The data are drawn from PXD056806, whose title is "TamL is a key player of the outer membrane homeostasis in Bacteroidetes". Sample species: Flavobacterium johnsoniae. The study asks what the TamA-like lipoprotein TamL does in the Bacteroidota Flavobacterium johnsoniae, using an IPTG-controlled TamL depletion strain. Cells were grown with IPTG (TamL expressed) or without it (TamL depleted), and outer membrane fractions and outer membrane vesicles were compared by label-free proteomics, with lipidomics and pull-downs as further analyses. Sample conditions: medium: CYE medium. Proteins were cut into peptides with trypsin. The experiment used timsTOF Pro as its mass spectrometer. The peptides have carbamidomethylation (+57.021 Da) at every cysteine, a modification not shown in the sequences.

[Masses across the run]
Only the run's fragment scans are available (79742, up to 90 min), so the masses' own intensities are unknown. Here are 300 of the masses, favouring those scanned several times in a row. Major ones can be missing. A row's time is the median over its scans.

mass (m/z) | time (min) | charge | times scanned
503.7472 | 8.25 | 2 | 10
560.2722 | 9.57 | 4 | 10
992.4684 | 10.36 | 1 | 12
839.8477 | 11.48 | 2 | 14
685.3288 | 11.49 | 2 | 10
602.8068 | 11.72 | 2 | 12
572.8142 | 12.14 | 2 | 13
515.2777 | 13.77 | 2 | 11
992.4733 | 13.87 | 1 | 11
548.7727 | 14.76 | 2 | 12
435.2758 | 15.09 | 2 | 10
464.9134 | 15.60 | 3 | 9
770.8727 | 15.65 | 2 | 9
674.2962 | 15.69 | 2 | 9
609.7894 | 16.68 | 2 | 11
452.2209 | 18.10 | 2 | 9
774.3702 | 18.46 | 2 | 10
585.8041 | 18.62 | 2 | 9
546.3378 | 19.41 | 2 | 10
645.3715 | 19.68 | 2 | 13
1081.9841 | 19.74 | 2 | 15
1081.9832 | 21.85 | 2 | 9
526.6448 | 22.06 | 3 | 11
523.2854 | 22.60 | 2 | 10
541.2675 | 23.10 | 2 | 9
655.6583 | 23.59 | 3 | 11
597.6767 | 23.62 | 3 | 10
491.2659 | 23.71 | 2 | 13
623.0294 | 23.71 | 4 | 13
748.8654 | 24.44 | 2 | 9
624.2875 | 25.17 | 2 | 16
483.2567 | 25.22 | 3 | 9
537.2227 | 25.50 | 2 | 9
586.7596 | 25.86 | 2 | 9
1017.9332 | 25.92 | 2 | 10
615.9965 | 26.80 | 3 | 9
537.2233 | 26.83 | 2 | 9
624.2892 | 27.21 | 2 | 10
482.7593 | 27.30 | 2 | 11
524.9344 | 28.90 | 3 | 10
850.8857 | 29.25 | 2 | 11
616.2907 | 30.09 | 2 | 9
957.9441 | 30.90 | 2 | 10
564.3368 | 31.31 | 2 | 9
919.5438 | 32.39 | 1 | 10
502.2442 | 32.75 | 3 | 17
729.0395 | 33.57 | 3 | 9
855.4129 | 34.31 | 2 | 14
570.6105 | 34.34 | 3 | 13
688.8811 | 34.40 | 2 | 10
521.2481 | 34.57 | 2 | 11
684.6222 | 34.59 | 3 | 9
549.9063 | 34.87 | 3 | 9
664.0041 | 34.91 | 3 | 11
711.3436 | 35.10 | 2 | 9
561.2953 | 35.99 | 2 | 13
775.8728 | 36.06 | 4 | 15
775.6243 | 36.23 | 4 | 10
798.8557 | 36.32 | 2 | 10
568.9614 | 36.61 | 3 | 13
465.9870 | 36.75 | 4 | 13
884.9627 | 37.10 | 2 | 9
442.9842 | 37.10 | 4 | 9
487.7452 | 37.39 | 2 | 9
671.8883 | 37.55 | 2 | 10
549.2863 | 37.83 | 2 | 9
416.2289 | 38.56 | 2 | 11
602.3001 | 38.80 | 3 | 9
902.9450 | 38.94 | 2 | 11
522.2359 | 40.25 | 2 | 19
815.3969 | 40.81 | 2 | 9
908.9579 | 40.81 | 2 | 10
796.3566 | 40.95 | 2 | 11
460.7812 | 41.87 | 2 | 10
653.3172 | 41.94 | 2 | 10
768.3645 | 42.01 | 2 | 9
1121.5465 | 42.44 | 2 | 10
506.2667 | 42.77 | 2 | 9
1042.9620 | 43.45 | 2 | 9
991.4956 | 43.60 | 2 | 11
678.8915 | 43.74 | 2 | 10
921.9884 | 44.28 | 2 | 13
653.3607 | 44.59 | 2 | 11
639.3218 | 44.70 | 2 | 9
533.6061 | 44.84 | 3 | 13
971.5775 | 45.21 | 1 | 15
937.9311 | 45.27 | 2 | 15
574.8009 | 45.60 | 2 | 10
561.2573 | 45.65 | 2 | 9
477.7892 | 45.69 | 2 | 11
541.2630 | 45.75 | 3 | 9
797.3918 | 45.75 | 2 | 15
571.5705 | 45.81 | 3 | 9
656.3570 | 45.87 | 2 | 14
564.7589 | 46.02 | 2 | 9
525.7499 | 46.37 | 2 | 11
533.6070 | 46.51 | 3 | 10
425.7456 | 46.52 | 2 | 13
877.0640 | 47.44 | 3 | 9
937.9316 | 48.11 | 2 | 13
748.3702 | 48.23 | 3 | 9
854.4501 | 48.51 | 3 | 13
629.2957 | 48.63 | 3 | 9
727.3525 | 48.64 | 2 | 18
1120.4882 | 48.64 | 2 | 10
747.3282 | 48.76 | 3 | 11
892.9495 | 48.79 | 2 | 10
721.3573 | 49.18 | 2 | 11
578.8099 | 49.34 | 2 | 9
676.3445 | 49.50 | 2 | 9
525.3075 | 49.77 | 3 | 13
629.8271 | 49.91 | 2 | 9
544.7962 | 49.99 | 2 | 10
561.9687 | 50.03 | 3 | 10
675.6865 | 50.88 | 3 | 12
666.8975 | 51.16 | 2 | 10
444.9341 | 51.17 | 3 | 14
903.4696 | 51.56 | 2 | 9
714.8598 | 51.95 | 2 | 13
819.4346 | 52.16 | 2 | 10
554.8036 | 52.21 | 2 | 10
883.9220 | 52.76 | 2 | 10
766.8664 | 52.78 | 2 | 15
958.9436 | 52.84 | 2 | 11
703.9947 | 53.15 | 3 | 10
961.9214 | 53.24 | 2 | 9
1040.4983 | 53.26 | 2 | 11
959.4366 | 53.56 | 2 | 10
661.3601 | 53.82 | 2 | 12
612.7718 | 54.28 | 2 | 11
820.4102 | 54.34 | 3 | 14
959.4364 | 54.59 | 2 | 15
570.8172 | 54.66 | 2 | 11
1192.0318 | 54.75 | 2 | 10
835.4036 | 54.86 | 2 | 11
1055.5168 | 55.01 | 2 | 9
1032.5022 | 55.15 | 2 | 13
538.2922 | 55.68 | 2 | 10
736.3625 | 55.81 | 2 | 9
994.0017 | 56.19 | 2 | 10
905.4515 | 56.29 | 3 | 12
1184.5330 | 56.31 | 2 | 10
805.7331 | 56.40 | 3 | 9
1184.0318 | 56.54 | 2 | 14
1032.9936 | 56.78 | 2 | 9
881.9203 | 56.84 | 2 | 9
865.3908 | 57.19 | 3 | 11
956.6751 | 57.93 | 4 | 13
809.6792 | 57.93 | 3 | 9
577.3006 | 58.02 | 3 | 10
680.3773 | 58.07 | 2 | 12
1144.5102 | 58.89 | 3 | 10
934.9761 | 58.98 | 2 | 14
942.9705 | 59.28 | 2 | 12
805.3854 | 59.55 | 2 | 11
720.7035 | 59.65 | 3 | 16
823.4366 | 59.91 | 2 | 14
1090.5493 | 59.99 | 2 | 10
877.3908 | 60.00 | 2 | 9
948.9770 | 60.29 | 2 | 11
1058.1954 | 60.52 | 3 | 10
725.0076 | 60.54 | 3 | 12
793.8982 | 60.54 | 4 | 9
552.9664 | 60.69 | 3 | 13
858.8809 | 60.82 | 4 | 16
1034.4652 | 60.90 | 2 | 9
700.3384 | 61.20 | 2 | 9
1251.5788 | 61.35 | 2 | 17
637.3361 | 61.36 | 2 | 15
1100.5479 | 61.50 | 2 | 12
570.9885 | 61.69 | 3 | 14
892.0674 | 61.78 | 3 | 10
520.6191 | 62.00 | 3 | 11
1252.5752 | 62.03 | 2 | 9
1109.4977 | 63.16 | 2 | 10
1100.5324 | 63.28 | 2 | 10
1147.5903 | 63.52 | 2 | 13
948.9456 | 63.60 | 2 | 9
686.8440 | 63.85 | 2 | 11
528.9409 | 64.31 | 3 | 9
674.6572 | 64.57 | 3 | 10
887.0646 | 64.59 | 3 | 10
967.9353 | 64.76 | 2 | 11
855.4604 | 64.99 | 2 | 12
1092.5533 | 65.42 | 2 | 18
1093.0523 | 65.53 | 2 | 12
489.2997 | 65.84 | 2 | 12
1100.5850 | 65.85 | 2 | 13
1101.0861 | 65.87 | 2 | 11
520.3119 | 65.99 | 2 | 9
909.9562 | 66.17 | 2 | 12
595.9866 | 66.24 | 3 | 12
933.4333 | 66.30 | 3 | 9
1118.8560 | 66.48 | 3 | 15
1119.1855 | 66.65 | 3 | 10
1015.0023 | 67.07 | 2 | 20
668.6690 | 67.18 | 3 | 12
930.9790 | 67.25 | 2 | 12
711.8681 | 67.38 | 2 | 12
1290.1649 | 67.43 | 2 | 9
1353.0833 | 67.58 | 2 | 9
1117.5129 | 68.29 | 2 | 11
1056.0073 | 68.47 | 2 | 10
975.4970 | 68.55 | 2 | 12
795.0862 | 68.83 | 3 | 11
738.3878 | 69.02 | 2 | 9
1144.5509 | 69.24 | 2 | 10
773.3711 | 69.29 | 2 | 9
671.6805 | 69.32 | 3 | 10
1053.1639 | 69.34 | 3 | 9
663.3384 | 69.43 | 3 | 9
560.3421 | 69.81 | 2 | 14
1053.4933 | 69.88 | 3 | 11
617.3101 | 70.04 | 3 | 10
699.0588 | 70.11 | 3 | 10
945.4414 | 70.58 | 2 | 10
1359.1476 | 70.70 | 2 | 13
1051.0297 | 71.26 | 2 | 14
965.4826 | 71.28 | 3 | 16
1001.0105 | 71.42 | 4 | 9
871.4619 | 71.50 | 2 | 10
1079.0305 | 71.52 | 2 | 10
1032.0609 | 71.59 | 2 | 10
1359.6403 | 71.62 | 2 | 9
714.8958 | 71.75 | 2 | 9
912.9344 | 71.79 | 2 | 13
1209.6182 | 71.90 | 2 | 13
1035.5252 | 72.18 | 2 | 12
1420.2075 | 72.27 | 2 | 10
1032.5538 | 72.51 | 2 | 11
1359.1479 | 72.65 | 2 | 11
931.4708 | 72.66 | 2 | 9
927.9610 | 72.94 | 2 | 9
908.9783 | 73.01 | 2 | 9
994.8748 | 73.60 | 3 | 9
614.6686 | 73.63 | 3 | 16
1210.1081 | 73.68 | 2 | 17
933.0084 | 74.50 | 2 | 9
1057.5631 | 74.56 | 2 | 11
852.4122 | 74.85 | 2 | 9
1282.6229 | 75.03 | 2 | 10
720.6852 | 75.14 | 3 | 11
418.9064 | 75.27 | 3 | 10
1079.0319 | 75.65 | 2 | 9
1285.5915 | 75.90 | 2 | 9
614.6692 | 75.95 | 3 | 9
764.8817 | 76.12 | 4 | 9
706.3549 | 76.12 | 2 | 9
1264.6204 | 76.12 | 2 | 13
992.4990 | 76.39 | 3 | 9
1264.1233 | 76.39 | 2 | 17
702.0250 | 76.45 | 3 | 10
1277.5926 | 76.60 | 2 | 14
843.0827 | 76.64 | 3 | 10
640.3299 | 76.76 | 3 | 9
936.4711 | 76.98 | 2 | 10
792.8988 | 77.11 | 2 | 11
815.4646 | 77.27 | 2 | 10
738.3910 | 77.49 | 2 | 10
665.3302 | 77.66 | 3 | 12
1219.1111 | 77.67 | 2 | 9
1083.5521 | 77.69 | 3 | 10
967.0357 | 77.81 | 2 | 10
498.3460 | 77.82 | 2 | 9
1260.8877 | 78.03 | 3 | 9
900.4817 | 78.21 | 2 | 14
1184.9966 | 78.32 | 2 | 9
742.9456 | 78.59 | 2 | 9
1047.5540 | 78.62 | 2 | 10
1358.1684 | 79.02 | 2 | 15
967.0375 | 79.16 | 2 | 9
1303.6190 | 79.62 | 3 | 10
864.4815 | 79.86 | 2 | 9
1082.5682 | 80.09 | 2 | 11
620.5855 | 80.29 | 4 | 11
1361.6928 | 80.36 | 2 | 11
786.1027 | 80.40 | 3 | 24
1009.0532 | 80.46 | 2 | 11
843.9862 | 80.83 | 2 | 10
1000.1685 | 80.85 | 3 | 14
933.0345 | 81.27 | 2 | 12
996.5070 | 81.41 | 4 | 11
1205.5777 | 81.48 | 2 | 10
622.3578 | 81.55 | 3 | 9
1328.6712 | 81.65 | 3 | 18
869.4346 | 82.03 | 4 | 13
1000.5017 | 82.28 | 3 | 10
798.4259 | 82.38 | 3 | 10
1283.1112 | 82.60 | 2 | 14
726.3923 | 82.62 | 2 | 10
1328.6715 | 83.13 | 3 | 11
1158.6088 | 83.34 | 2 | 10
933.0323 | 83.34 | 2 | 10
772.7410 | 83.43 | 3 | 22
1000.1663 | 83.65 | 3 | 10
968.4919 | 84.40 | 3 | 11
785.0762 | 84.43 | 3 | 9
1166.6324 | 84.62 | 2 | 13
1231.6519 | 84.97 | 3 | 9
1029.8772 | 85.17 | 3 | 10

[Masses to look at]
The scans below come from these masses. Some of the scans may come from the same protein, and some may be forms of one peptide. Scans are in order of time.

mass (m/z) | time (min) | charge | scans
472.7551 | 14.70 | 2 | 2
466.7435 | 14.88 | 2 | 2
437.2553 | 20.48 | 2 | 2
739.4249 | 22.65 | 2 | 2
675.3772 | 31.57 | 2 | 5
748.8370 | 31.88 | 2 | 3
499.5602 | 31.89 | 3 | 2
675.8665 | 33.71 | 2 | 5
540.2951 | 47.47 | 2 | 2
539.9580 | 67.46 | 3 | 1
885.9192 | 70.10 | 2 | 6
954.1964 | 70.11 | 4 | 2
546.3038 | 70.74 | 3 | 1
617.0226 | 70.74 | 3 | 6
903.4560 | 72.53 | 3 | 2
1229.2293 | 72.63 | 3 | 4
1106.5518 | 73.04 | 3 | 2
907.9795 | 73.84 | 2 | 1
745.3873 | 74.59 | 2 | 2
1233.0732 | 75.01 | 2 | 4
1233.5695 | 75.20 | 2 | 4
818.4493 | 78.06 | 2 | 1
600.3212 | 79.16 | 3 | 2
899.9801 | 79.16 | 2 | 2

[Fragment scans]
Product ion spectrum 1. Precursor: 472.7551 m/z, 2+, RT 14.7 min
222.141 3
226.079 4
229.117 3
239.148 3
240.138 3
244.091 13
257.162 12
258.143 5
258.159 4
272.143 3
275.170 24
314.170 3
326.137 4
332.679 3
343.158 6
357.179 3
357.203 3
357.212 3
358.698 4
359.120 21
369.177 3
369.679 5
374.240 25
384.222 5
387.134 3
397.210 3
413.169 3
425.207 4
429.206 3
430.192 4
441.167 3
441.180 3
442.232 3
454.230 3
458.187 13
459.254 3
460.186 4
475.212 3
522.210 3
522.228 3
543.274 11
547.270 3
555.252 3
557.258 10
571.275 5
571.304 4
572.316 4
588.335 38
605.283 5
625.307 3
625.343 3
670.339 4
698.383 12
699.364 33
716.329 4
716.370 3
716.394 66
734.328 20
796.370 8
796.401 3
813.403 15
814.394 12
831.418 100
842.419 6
Likeliest peptide: LDQDVVQK
Match confidence: 99%
Protein: TonB-dependent receptor, plug (Fjoh_0252, A5FND7)
What each peak is: b2 (229.117), internal DQ (244.091), y2-H2O (257.162), y2-NH3 (258.143), y2 (275.170), internal DVV (314.170), internal QDV (343.158), b3 (357.179), y3-NH3 (357.212), y6(2+) (358.698), internal DQD (359.120), y3 (374.240), internal QDVV (442.232), internal DQDV (458.187), a5 (543.274), b5 (571.275), y5-NH3 (571.304), y5 (588.335), b6 (670.339), y6-H2O (698.383), y6-NH3 (699.364), y6 (716.394), y7-H2O (813.403), y7-NH3 (814.394), y7 (831.418)

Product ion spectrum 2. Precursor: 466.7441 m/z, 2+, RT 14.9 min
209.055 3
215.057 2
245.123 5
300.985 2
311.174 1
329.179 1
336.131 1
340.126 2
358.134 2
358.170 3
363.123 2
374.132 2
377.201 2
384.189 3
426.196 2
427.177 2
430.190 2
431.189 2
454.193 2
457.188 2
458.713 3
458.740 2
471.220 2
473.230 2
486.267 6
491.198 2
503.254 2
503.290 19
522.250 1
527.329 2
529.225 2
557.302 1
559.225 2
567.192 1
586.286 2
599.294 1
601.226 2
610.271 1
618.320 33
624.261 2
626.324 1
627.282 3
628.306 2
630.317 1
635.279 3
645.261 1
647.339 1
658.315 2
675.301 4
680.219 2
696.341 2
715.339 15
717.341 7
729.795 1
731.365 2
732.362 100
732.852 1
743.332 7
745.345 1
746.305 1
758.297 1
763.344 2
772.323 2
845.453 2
Likeliest peptide: SINDQISR
Match confidence: 99%
Protein: TonB-dependent receptor, plug (Fjoh_0252, A5FND7)
What each peak is: y2-NH3 (245.123), internal QIS (329.179), internal NDQ (358.134), y6-NH3(2+) (358.170), b4 (430.190), internal INDQ (471.220), y4-NH3 (486.267), y4 (503.290), y5 (618.320), y6-NH3 (715.339), y6 (732.362), y7 (845.453)

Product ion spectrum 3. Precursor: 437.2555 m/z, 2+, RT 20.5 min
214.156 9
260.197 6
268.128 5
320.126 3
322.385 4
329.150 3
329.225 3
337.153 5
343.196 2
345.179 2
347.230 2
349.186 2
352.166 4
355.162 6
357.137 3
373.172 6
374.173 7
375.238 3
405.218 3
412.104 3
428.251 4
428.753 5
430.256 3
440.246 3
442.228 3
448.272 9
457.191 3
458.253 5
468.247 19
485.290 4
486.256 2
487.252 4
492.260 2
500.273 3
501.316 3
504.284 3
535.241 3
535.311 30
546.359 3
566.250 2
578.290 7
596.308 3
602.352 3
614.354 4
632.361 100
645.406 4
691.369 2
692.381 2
Likeliest peptide: QIPSTSIK
Match confidence: 99%
Protein: TonB-dependent receptor, plug (Fjoh_0252, A5FND7)
What each peak is: a2 (214.156), y2 (260.197), y3 (347.230), internal PSTS (373.172), prec-H2O(2+) (428.251), y4 (448.272), internal PSTSI (486.256), y5 (535.311), b6-H2O (596.308), y6-H2O (614.354), y6 (632.361)

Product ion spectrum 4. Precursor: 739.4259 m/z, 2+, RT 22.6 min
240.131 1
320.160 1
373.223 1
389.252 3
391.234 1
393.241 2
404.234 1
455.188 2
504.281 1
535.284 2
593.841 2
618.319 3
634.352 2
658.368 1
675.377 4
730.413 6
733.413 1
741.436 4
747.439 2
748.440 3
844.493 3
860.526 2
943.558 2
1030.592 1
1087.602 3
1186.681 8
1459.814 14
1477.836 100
Likeliest peptide: KYVGSVILNDNKK
Match confidence: 99%
Protein: TonB-dependent receptor, plug (Fjoh_0252, A5FND7)
What each peak is: internal YVG (320.160), b3-H2O (373.223), y3 (389.252), b3 (391.234), y4 (504.281), b5 (535.284), y11(2+) (593.841), y5 (618.319), b6 (634.352), y12(2+) (675.377), prec-H2O(2+) (730.413), b7 (747.439), y7 (844.493), b8 (860.526), y8 (943.558), y9 (1030.592), y10 (1087.602), y11 (1186.681), prec (1477.836)

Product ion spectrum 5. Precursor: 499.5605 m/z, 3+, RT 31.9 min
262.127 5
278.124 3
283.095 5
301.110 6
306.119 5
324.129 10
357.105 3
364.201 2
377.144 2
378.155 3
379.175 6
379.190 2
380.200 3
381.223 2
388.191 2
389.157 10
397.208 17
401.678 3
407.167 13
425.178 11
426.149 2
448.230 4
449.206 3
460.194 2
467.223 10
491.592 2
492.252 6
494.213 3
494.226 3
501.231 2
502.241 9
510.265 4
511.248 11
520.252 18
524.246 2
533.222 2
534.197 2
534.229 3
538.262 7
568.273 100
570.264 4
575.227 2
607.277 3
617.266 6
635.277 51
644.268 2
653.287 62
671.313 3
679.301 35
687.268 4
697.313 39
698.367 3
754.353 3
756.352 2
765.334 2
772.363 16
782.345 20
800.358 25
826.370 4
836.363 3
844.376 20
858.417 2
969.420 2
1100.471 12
Likeliest peptide: EGHTLDFEGNYSK
Match confidence: 99%
Protein: TonB-dependent receptor, plug (Fjoh_0252, A5FND7)
What each peak is: b3-H2O (306.119), b3 (324.129), y3 (397.208), b4-H2O (407.167), b4 (425.178), internal HTLD (467.223), y4-NH3 (494.226), a5 (510.265), y4 (511.248), b5-H2O (520.252), b5 (538.262), y5 (568.273), b6-H2O (635.277), b6 (653.287), y6-H2O (679.301), y6 (697.313), a7 (772.363), b7-H2O (782.345), b7 (800.358), y7-H2O (826.370), y7 (844.376), b10 (1100.471)

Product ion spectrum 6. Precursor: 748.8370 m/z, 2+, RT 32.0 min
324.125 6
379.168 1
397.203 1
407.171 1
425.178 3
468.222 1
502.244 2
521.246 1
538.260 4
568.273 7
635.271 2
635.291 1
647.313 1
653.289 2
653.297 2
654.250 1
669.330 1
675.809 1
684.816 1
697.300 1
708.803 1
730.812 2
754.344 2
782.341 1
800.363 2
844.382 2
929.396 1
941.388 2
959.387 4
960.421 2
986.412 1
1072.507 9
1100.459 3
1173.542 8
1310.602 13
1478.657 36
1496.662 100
The same neutral mass as scan 5, at another charge and at about the same time. The peaks in common include that scan's b4, b5, b6, b7, b10, y3, y5 and y7.
Likeliest peptide: EGHTLDFEGNYSK
Match confidence: 99%
Protein: TonB-dependent receptor, plug (Fjoh_0252, A5FND7)
What each peak is: b3 (324.125), y3 (397.203), b4-H2O (407.171), b4 (425.178), b5 (538.260), y5 (568.273), b6-H2O (635.271), b6 (653.289), y12-NH3(2+) (675.809), b7-H2O (782.341), b7 (800.363), y7 (844.382), b8 (929.396), y8-H2O (941.388), b9 (986.412), y9 (1072.507), b10 (1100.459), y10 (1173.542), y11 (1310.602), prec (1496.662)

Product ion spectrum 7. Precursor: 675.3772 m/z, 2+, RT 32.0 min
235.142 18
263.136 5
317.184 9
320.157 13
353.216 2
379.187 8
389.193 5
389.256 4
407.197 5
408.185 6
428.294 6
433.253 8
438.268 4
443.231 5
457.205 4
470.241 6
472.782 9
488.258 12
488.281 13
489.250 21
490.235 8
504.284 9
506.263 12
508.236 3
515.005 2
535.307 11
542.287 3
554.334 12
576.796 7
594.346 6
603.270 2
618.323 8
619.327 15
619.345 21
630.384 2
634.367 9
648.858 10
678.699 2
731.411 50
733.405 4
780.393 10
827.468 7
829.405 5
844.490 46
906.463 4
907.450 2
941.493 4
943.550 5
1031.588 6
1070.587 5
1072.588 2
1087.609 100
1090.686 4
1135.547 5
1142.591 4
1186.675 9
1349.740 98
Relative to scan 4, this peptide measures about 128.10 Da lighter. Shared peaks include that scan's y3, y4, y5, y7, y8, y10 and y11. Moved by the same mass: that scan's b3 to 263.136 (b2 here), b5 to 407.197 (b4 here), b6 to 506.263 (b5 here), b7 to 619.345 (b6 here).
Likeliest peptide: YVGSVILNDNKK
Match confidence: 99%
Protein: TonB-dependent receptor, plug (Fjoh_0252, A5FND7)
What each peak is: a2 (235.142), b2 (263.136), b3 (320.157), y3 (389.256), b4 (407.197), internal LNDN (457.205), b5-H2O (488.258), y4 (504.284), b5 (506.263), y10-H2O(2+) (535.307), y5 (618.323), b6 (619.345), y6 (731.411), y7-NH3 (827.468), y7 (844.490), y8 (943.550), y10-NH3 (1070.587), y10 (1087.609), y11 (1186.675), prec (1349.740)

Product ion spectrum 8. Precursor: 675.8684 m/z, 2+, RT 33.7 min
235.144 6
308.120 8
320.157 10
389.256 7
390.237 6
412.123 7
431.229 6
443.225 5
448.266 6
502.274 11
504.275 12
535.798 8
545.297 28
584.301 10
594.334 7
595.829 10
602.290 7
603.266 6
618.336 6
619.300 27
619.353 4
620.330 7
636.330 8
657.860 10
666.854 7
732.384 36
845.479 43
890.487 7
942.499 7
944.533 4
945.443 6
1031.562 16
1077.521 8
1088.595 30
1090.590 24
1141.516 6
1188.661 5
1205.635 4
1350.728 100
Against scan 7, the neutral mass is about 0.98 Da heavier. Recurring here: scan 7's b3, b6, y3 and y4. Moved by the same mass: scan 7's y5 to 619.300, y6 to 732.384, y7 to 845.479, y8 to 944.533, y10 to 1088.595.
Likeliest peptide: YVGSVILN(deam)DNKK
Match confidence: 90%
Close rivals: YVGSVILNDN(deam)KK [5%]
Protein: TonB-dependent receptor, plug (Fjoh_0252, A5FND7)
What each peak is under the best match: a2 (235.144), b3 (320.157), y3 (389.256), y4 (504.275), y10-H2O(2+) (535.798), y11(2+) (594.334), y5-NH3 (602.290), y5 (619.300), b6 (619.353), prec-H2O(2+) (666.854), y6 (732.384), y7 (845.479), y8 (944.533), b9-NH3 (945.443), y9 (1031.562), y10 (1088.595), prec (1350.728)

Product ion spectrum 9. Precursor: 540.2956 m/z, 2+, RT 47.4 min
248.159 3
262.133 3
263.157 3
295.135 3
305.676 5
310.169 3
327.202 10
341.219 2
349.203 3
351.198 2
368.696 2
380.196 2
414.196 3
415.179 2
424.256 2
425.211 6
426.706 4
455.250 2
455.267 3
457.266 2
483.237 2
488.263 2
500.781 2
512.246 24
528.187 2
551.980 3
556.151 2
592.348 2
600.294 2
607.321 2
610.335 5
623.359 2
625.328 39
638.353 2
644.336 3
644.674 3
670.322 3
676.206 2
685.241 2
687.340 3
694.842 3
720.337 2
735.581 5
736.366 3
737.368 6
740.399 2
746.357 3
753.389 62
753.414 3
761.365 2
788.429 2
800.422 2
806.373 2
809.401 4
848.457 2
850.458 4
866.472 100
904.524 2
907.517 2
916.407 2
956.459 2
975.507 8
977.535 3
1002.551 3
Likeliest peptide: NVLQLSYSR
Match confidence: 99%
Protein: TonB-dependent receptor, plug (Fjoh_0252, A5FND7)
What each peak is: b3 (327.202), internal VLQ (341.219), y3 (425.211), y4 (512.246), y5-H2O (607.321), y5 (625.328), b6-NH3 (638.353), y6-NH3 (736.366), y6 (753.389), b7-H2O (800.422), y7-H2O (848.457), y7 (866.472)

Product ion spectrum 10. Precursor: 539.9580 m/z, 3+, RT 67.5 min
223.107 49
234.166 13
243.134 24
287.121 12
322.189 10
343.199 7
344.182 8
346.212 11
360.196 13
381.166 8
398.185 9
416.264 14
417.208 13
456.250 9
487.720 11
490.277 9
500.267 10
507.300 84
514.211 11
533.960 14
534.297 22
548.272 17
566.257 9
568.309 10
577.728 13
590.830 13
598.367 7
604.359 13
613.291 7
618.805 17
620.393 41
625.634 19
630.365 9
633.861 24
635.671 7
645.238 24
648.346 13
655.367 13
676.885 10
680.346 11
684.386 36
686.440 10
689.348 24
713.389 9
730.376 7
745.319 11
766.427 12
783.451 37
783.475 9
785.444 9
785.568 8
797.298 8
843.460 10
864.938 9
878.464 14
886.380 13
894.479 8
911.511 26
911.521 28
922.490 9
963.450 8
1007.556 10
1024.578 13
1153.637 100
Likeliest peptide: SYTIEIQYIGFRK
Match confidence: 99%
Protein: TonB-dependent receptor, plug (Fjoh_0252, A5FND7)
What each peak is: a2 (223.107), internal IE (243.134), internal TIE (344.182), y7(2+) (456.250), y4-NH3 (490.277), y4 (507.300), prec-H2O(3+) (533.960), prec-H2O(3+) 13C (534.297), y9-H2O(2+) (568.309), y5 (620.393), y10(2+) (633.861), y11(2+) (684.386), b6-H2O (689.348), y6-NH3 (766.427), y6 (783.451), y7-NH3 (894.479), y7 (911.511), y8-NH3 (1007.556), y8 (1024.578), y9 (1153.637)

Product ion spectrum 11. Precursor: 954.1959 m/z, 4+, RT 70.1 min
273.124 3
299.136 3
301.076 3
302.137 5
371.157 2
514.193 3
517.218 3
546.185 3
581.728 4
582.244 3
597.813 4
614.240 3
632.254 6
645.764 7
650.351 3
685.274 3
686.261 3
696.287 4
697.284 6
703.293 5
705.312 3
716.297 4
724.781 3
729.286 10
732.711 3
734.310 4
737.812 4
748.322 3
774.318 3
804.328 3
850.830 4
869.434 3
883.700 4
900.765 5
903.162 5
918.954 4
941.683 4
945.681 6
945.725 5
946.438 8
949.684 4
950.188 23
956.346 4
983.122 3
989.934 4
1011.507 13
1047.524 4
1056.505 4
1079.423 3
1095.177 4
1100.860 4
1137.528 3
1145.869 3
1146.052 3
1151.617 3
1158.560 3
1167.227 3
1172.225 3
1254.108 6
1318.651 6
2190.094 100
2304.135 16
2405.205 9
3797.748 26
Likeliest peptide: TAESQDANFDTQTTNPANAVNSVIYNDYIHESRK
Match confidence: 90%
Protein: TonB-dependent receptor, plug (Fjoh_0252, A5FND7)
What each peak is: b3 (302.137), b4-H2O (371.157), b5 (517.218), b6-H2O (614.240), b6 (632.254), b7-H2O (685.274), b7-NH3 (686.261), b7 (703.293), y14(2+) (869.434), y15(2+) (918.954), prec-H2O(4+) (949.684), y17(2+) (1011.507), y8 (1047.524), b10 (1079.423), y19 (2190.094), y20 (2304.135), y21 (2405.205)

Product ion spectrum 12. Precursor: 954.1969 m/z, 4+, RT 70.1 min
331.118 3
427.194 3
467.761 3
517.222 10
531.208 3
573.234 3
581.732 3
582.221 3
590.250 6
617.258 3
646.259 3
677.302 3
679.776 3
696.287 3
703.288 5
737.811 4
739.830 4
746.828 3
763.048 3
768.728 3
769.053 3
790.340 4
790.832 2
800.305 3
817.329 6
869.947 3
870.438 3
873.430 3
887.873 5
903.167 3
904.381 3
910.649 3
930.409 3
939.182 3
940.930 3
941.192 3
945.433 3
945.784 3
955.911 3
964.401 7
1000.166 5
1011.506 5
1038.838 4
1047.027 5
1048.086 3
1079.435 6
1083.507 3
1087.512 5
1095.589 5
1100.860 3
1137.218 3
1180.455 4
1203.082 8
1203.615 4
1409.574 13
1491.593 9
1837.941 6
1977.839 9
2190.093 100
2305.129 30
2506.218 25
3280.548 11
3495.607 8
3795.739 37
The same precursor as scan 11 and at about the same time. The peaks in common include that scan's b5, b7, b10, y17(2+) and y19.
Likeliest peptide: TAESQDANFDTQTTNPANAVNSVIYNDYIHESRK
Match confidence: 90%
Protein: TonB-dependent receptor, plug (Fjoh_0252, A5FND7)
What each peak is: b5 (517.222), b7 (703.288), y20(3+) (768.728), b8-NH3 (800.305), b8 (817.329), b9 (964.401), y17(2+) (1011.506), y18(2+) (1047.027), b10 (1079.435), b11 (1180.455), y21(2+) (1203.082), b13 (1409.574), b19 (1977.839), y19 (2190.093), y22 (2506.218), y29-NH3 (3280.548), y31-NH3 (3495.607)

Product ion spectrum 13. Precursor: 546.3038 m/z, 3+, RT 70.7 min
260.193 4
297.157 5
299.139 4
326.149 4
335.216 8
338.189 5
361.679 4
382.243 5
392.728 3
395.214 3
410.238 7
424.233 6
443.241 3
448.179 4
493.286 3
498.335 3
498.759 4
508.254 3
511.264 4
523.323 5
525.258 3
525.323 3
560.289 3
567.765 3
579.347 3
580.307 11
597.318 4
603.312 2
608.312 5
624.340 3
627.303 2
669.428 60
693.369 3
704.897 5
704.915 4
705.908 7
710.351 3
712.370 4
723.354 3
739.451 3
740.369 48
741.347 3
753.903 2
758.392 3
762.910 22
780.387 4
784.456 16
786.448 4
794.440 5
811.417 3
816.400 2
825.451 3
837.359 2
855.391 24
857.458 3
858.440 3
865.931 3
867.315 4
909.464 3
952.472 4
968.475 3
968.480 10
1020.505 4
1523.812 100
Likeliest peptide: IDGRPSNIDPAQLLK
Match confidence: 85%
Protein: TonB-dependent receptor, plug (Fjoh_0252, A5FND7)
What each peak is: y2 (260.193), internal PAQ (297.157), y6(2+) (335.216), b7-H2O(2+) (361.679), y7(2+) (392.728), internal PAQL (410.238), b4-H2O (424.233), internal PAQLL (523.323), b6-H2O (608.312), y6 (669.428), y13(2+) (704.897), a7 (712.370), b7-NH3 (723.354), b7 (740.369), y14-NH3(2+) (753.903), y7 (784.456), b9 (968.480), y14 (1523.812)

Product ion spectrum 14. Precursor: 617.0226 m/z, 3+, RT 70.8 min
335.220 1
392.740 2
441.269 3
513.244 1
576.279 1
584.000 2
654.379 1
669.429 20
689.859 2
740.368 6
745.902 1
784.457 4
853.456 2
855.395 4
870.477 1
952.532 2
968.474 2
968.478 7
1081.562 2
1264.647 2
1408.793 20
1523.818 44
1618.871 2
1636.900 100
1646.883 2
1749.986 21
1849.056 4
Against scan 13, the neutral mass is about 212.16 Da heavier. Recurring here: that scan's y6, y6(2+), y7 and y14.
Likeliest peptide: VLIDGRPSNIDPAQLLK
Match confidence: 90%
Protein: TonB-dependent receptor, plug (Fjoh_0252, A5FND7)
What each peak is: y6(2+) (335.220), b4 (441.269), y16(3+) (584.000), y6 (669.429), y7 (784.457), y13 (1408.793), y14 (1523.818), y15 (1636.900), y16 (1749.986), prec (1849.056)

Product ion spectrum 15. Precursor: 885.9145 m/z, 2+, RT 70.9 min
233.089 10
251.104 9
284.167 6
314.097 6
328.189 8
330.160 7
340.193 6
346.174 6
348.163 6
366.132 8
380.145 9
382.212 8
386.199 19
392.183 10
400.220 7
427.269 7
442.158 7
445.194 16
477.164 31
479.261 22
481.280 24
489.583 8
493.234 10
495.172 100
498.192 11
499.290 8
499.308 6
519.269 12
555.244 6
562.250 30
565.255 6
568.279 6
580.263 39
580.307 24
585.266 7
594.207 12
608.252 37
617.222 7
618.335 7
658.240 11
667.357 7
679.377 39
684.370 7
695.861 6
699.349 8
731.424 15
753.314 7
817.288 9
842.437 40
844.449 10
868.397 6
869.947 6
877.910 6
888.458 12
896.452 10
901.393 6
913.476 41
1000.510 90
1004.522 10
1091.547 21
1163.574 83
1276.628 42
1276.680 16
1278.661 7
Likeliest peptide: YDTDIYSAYVTFGQK
Match confidence: 99%
Protein: TonB-dependent receptor, plug (Fjoh_0252, A5FND7)
What each peak is: a2 (251.104), b3 (380.145), internal DIY (392.183), internal DTDI (445.194), b4-H2O (477.164), y4 (479.261), b4 (495.172), a5 (580.263), y5 (580.307), b5 (608.252), y6 (679.377), b6-H2O (753.314), y7 (842.437), y8-NH3 (896.452), y8 (913.476), y9 (1000.510), y10 (1163.574)

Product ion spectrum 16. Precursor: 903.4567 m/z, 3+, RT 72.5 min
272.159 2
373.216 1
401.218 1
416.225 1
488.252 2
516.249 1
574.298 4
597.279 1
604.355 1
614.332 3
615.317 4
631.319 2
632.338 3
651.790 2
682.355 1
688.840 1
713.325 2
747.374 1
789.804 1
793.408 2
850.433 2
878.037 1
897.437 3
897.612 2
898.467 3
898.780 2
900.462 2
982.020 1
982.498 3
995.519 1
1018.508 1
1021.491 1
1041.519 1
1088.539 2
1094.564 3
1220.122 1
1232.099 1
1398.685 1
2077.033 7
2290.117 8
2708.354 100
Likeliest peptide: LGTFNVDYVNPLNDKTTLEAGAEAR
Match confidence: 90%
Protein: TonB-dependent receptor, plug (Fjoh_0252, A5FND7)
What each peak is: b3 (272.159), b4-H2O (401.218), b5-NH3 (516.249), y6 (574.298), b6-H2O (614.332), b6-NH3 (615.317), y12(2+) (631.319), b6 (632.338), b7 (747.374), y15(2+) (793.408), y16(2+) (850.433), prec-H2O(3+) (897.437), y10 (1018.508), y20(2+) (1088.539), b23(2+) (1232.099), y19 (2077.033), y21 (2290.117)

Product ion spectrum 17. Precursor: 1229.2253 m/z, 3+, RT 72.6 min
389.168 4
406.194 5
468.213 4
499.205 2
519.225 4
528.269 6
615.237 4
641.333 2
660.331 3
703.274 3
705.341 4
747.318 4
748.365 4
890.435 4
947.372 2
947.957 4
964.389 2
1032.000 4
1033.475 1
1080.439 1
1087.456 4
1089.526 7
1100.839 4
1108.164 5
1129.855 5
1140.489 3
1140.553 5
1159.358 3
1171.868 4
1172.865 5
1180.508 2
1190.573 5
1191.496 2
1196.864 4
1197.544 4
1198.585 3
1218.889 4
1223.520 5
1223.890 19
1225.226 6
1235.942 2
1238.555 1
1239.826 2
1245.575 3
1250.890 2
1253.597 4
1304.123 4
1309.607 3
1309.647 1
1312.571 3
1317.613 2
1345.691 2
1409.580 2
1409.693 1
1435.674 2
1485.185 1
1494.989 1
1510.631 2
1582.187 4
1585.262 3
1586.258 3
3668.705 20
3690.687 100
Likeliest peptide: TAESQDANFDTQTTNPANAVNSVIYNDYIHESR
Match confidence: 90%
Protein: TonB-dependent receptor, plug (Fjoh_0252, A5FND7)
What each peak is: b4 (389.168), b5-H2O (499.205), b6-NH3 (615.237), y5 (641.333), y12(2+) (748.365), y15(2+) (890.435), b9-NH3 (947.372), b9 (964.389), y8 (1033.475), y31(3+) (1171.868), y22(2+) (1253.597), y23(2+) (1304.123), y10 (1309.607), b13 (1409.580), b14 (1510.631)

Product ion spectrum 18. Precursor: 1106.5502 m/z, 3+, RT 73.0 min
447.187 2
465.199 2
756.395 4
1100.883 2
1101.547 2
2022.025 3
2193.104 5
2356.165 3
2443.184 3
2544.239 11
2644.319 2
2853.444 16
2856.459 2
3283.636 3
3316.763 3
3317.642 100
Likeliest peptide: EFSTPLVTSYGNPELRPQFTNSVEVNYTK
Match confidence: 60%
Protein: TonB-dependent receptor, plug (Fjoh_0252, A5FND7), if the peptide is right
What each peak is: b4-H2O (447.187), b4 (465.199), b7-H2O (756.395), prec-NH3(3+) (1100.883), y17 (2022.025), y19 (2193.104), y20 (2356.165), y21 (2443.184), y22 (2544.239), y25 (2853.444), prec (3317.642)

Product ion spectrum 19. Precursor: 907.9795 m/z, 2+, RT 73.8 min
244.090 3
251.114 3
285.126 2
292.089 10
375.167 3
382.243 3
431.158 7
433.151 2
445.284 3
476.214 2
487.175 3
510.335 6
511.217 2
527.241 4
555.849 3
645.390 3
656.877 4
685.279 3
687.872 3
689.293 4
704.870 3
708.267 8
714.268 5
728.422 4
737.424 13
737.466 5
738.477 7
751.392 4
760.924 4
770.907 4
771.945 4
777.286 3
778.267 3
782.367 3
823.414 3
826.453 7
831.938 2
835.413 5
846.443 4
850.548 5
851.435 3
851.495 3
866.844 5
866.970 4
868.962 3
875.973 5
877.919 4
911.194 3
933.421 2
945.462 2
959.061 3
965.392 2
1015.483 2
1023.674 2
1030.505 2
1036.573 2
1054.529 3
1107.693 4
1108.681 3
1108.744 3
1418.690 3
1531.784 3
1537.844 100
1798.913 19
Likeliest peptide: YNPEGM(ox)SGIINIILHK
Match confidence: 99%
Protein: TonB-dependent receptor, plug (Fjoh_0252, A5FND7)
What each peak is: b3 (375.167), internal PEGM(ox) (431.158), b4-NH3 (487.175), y4 (510.335), b6 (708.267), y6 (737.466), y14-NH3(2+) (760.924), b7-H2O (777.286), b7-NH3 (778.267), y15(2+) (826.453), y7 (850.548), prec-CH4SO(2+) (875.973), b9 (965.392), y10 (1107.693), b13 (1418.690), b14 (1531.784), y14 (1537.844)

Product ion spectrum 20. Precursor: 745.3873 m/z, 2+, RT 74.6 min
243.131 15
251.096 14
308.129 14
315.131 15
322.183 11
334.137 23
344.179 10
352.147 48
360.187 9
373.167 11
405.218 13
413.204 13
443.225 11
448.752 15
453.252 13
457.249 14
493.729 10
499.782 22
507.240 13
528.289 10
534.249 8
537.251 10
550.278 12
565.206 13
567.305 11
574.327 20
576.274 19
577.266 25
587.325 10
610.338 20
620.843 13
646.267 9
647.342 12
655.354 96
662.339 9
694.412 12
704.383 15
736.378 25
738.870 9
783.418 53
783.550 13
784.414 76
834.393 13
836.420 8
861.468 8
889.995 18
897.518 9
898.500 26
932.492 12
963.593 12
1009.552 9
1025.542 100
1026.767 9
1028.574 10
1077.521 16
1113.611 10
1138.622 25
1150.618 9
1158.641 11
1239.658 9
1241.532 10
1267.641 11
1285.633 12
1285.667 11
Relative to scan 10, the neutral mass is about 128.09 Da lighter. Moved by the same mass: scan 10's y6 to 655.354 (y5 here), y7 to 783.418 (y6 here), y9 to 1025.542 (y8 here).
Likeliest peptide: SYTIEIQYIGFR
Match confidence: 99%
Protein: TonB-dependent receptor, plug (Fjoh_0252, A5FND7)
What each peak is: y2 (322.183), b3-H2O (334.137), internal TIE (344.179), b3 (352.147), y7(2+) (448.752), internal YTIE (507.240), b5-H2O (576.274), y5 (655.354), prec-H2O(2+) (736.378), y6 (783.418), y8 (1025.542), y9 (1138.622), y10 (1239.658)

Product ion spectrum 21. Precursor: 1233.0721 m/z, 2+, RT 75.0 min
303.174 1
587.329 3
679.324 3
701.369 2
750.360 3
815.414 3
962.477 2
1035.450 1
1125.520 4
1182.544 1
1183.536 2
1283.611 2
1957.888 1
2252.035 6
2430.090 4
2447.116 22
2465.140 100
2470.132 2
Likeliest peptide: VNFFGNAGNNFGTYFNNGNIQR
Match confidence: 99%
Protein: TonB-dependent receptor, plug (Fjoh_0252, A5FND7)
What each peak is: y2 (303.174), y5 (587.329), b6 (679.324), y6 (701.369), b7 (750.360), y7 (815.414), y8 (962.477), b10 (1035.450), b11 (1182.544), y21(2+) (1183.536), y11 (1283.611), y18 (1957.888), y20 (2252.035), prec (2465.140)

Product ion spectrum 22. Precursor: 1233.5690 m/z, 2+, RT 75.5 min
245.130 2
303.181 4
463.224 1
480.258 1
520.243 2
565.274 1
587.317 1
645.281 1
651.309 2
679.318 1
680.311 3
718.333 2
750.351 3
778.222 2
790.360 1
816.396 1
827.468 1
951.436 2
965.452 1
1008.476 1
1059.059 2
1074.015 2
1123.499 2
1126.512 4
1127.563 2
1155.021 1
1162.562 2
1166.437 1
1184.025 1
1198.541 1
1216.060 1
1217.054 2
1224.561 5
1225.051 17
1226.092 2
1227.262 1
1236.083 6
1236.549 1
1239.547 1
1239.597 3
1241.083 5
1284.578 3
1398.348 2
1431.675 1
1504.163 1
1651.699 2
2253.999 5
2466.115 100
Against scan 21, this peptide measures about 0.99 Da heavier. The peaks in common include scan 21's b6, b7, y2 and y5. Shifted by that mass, divided by the ion's charge: that scan's y7 to 816.396, y11 to 1284.578, y21(2+) to 1184.025.
Likeliest peptide: VNFFGNAGNNFGTYFNN(deam)GNIQR
Match confidence: 85%
Close rivals: VNFFGNAGNNFGTYFN(deam)NGNIQR [10%]
Protein: TonB-dependent receptor, plug (Fjoh_0252, A5FND7)
What each peak is under the best match: y2 (303.181), b5 (565.274), y5 (587.317), b6 (679.318), b7 (750.351), b8-NH3 (790.360), y7 (816.396), y17(2+) (951.436), y9 (1126.512), y21(2+) (1184.025), prec-H2O(2+) (1224.561), prec-NH3(2+) (1225.051), b12 (1239.547), y11 (1284.578), y12 (1431.675), prec (2466.115)

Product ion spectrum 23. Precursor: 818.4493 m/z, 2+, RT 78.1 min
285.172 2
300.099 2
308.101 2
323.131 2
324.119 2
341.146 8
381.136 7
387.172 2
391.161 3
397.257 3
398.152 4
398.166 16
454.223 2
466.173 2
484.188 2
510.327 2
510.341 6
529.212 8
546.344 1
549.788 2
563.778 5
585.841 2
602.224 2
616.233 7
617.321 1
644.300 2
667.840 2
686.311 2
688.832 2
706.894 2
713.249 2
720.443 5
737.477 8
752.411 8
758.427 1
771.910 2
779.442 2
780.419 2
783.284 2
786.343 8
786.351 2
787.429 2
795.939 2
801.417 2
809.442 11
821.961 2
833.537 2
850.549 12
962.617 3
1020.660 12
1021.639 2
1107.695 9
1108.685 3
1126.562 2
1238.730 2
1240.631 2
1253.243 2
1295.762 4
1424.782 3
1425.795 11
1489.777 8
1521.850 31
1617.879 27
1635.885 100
Compared with scan 19, the neutral mass is about 179.06 Da lighter. The peaks in common include that scan's y4, y6, y7 and y10. Moved by the same mass: scan 19's b6 to 529.212 (b5 here), b9 to 786.343 (b8 here).
Likeliest peptide: NPEGMSGIINIILHK
Match confidence: 99%
Protein: TonB-dependent receptor, plug (Fjoh_0252, A5FND7)
What each peak is: b3-H2O (323.131), b3-NH3 (324.119), b3 (341.146), b4-NH3 (381.136), y3 (397.257), b4 (398.166), y4 (510.341), b5 (529.212), b6 (616.233), y6-NH3 (720.443), y6 (737.477), y14-H2O(2+) (752.411), b8 (786.343), prec-H2O(2+) (809.442), y7-NH3 (833.537), y7 (850.549), y9 (1020.660), y10 (1107.695), b11 (1126.562), y11 (1238.730), y12 (1295.762), y13 (1424.782), b14 (1489.777), y14 (1521.850), prec (1635.885)

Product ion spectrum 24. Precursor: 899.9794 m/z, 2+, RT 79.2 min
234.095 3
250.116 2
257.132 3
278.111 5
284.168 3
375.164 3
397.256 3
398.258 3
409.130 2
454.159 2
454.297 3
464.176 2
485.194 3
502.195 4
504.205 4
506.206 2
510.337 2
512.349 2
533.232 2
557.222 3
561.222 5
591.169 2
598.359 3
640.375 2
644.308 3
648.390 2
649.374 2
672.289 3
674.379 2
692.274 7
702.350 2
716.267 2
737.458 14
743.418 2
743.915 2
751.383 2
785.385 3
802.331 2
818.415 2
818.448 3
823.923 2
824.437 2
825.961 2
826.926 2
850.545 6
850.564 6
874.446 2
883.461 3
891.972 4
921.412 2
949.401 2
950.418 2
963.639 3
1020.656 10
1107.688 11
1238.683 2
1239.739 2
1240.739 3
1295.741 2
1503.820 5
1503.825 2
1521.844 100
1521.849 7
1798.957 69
Compared with scan 19, this peptide measures about 16.00 Da lighter. Recurring here: scan 19's b3, y4, y6, y7 and y10. Moved by the same mass, divided by the ion's charge: that scan's b6 to 692.274, b9 to 949.401, y14 to 1521.844, y15(2+) to 818.448.
Likeliest peptide: YNPEGMSGIINIILHK
Match confidence: 99%
Protein: TonB-dependent receptor, plug (Fjoh_0252, A5FND7)
What each peak is: a2 (250.116), b2 (278.111), y2 (284.168), b3 (375.164), y3 (397.256), internal IINI (454.297), internal PEGMS (502.195), b4 (504.205), y4 (510.337), a5 (533.232), b5 (561.222), y12(2+) (648.390), b6 (692.274), y6 (737.458), b15-NH3(2+) (818.415), y15(2+) (818.448), b15(2+) (826.926), y7 (850.545), a9 (921.412), b9 (949.401), y8 (963.639), y9 (1020.656), y10 (1107.688), y12 (1295.741), y14-H2O (1503.825), y14 (1521.844)

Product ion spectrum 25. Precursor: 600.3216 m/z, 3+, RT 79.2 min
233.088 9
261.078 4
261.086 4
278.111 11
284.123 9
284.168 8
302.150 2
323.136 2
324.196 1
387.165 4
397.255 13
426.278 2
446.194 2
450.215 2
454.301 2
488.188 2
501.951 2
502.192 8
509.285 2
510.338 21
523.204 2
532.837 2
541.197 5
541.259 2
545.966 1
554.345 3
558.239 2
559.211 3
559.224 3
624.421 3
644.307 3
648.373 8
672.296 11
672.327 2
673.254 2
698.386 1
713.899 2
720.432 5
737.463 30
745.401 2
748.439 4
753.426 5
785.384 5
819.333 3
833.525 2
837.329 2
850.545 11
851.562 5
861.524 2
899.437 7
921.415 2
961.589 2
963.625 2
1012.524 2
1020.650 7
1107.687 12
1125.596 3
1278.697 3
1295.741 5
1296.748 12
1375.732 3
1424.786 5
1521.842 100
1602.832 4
The same neutral mass as scan 24, at another charge and at about the same time. Recurring here: that scan's y4, y6, y7, y8, y9, y10, y12 and y14.
Likeliest peptide: YNPEGMSGIINIILHK
Match confidence: 99%
Protein: TonB-dependent receptor, plug (Fjoh_0252, A5FND7)
What each peak is: b2-NH3 (261.086), b2 (278.111), internal PEG (284.123), y2 (284.168), y3 (397.255), internal IINI (454.301), internal PEGMS (502.192), y4 (510.338), y15(3+) (545.966), y10(2+) (554.345), internal PEGMSG (559.211), y12(2+) (648.373), y6-NH3 (720.432), y6 (737.463), y7-NH3 (833.525), y7 (850.545), y8 (963.625), y9 (1020.650), y10 (1107.687), y12-NH3 (1278.697), y12 (1295.741), y13 (1424.786), y14 (1521.842)

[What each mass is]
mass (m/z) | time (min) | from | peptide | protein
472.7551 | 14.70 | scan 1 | LDQDVVQK | TonB-dependent receptor, plug (A5FND7)
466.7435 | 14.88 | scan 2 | SINDQISR | TonB-dependent receptor, plug (A5FND7)
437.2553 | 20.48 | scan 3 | QIPSTSIK | TonB-dependent receptor, plug (A5FND7)
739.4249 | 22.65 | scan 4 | KYVGSVILNDNKK | TonB-dependent receptor, plug (A5FND7)
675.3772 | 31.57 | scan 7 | YVGSVILNDNKK | TonB-dependent receptor, plug (A5FND7)
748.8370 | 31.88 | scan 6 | EGHTLDFEGNYSK | TonB-dependent receptor, plug (A5FND7)
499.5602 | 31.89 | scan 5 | EGHTLDFEGNYSK | TonB-dependent receptor, plug (A5FND7)
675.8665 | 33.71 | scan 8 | YVGSVILN(deam)DNKK (site uncertain) | TonB-dependent receptor, plug (A5FND7)
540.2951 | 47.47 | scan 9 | NVLQLSYSR | TonB-dependent receptor, plug (A5FND7)
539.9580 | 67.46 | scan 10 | SYTIEIQYIGFRK | TonB-dependent receptor, plug (A5FND7)
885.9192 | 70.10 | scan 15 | YDTDIYSAYVTFGQK | TonB-dependent receptor, plug (A5FND7)
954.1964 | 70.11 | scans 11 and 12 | TAESQDANFDTQTTNPANAVNSVIYNDYIHESRK | TonB-dependent receptor, plug (A5FND7)
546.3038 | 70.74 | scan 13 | IDGRPSNIDPAQLLK | TonB-dependent receptor, plug (A5FND7)
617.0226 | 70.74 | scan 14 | VLIDGRPSNIDPAQLLK | TonB-dependent receptor, plug (A5FND7)
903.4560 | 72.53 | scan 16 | LGTFNVDYVNPLNDKTTLEAGAEAR | TonB-dependent receptor, plug (A5FND7)
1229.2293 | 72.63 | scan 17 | TAESQDANFDTQTTNPANAVNSVIYNDYIHESR | TonB-dependent receptor, plug (A5FND7)
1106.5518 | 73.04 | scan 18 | EFSTPLVTSYGNPELRPQFTNSVEVNYTK (uncertain) | TonB-dependent receptor, plug (A5FND7), if the peptide is right
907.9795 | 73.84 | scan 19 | YNPEGM(ox)SGIINIILHK | TonB-dependent receptor, plug (A5FND7)
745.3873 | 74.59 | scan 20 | SYTIEIQYIGFR | TonB-dependent receptor, plug (A5FND7)
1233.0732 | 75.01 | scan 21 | VNFFGNAGNNFGTYFNNGNIQR | TonB-dependent receptor, plug (A5FND7)
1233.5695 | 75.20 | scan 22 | VNFFGNAGNNFGTYFNN(deam)GNIQR (site uncertain) | TonB-dependent receptor, plug (A5FND7)
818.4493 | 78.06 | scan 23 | NPEGMSGIINIILHK | TonB-dependent receptor, plug (A5FND7)
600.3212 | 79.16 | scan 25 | YNPEGMSGIINIILHK | TonB-dependent receptor, plug (A5FND7)
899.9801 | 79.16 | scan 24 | YNPEGMSGIINIILHK | TonB-dependent receptor, plug (A5FND7)

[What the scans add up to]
- Scans 1, 2, 3, 4, 5, 6, 7, 8, 9, 10, 11, 12, 13, 14, 15, 16, 17, 19, 20, 21, 22, 23, 24 and 25: 18 peptides of TonB-dependent receptor, plug (Fjoh_0252, A5FND7). These scans cover residues 72-96, 173-197, 209-224, 259-288, 371-442, 468-482, 531-539 and 597-604 of its 805 residues. Scan 18 may belong here too.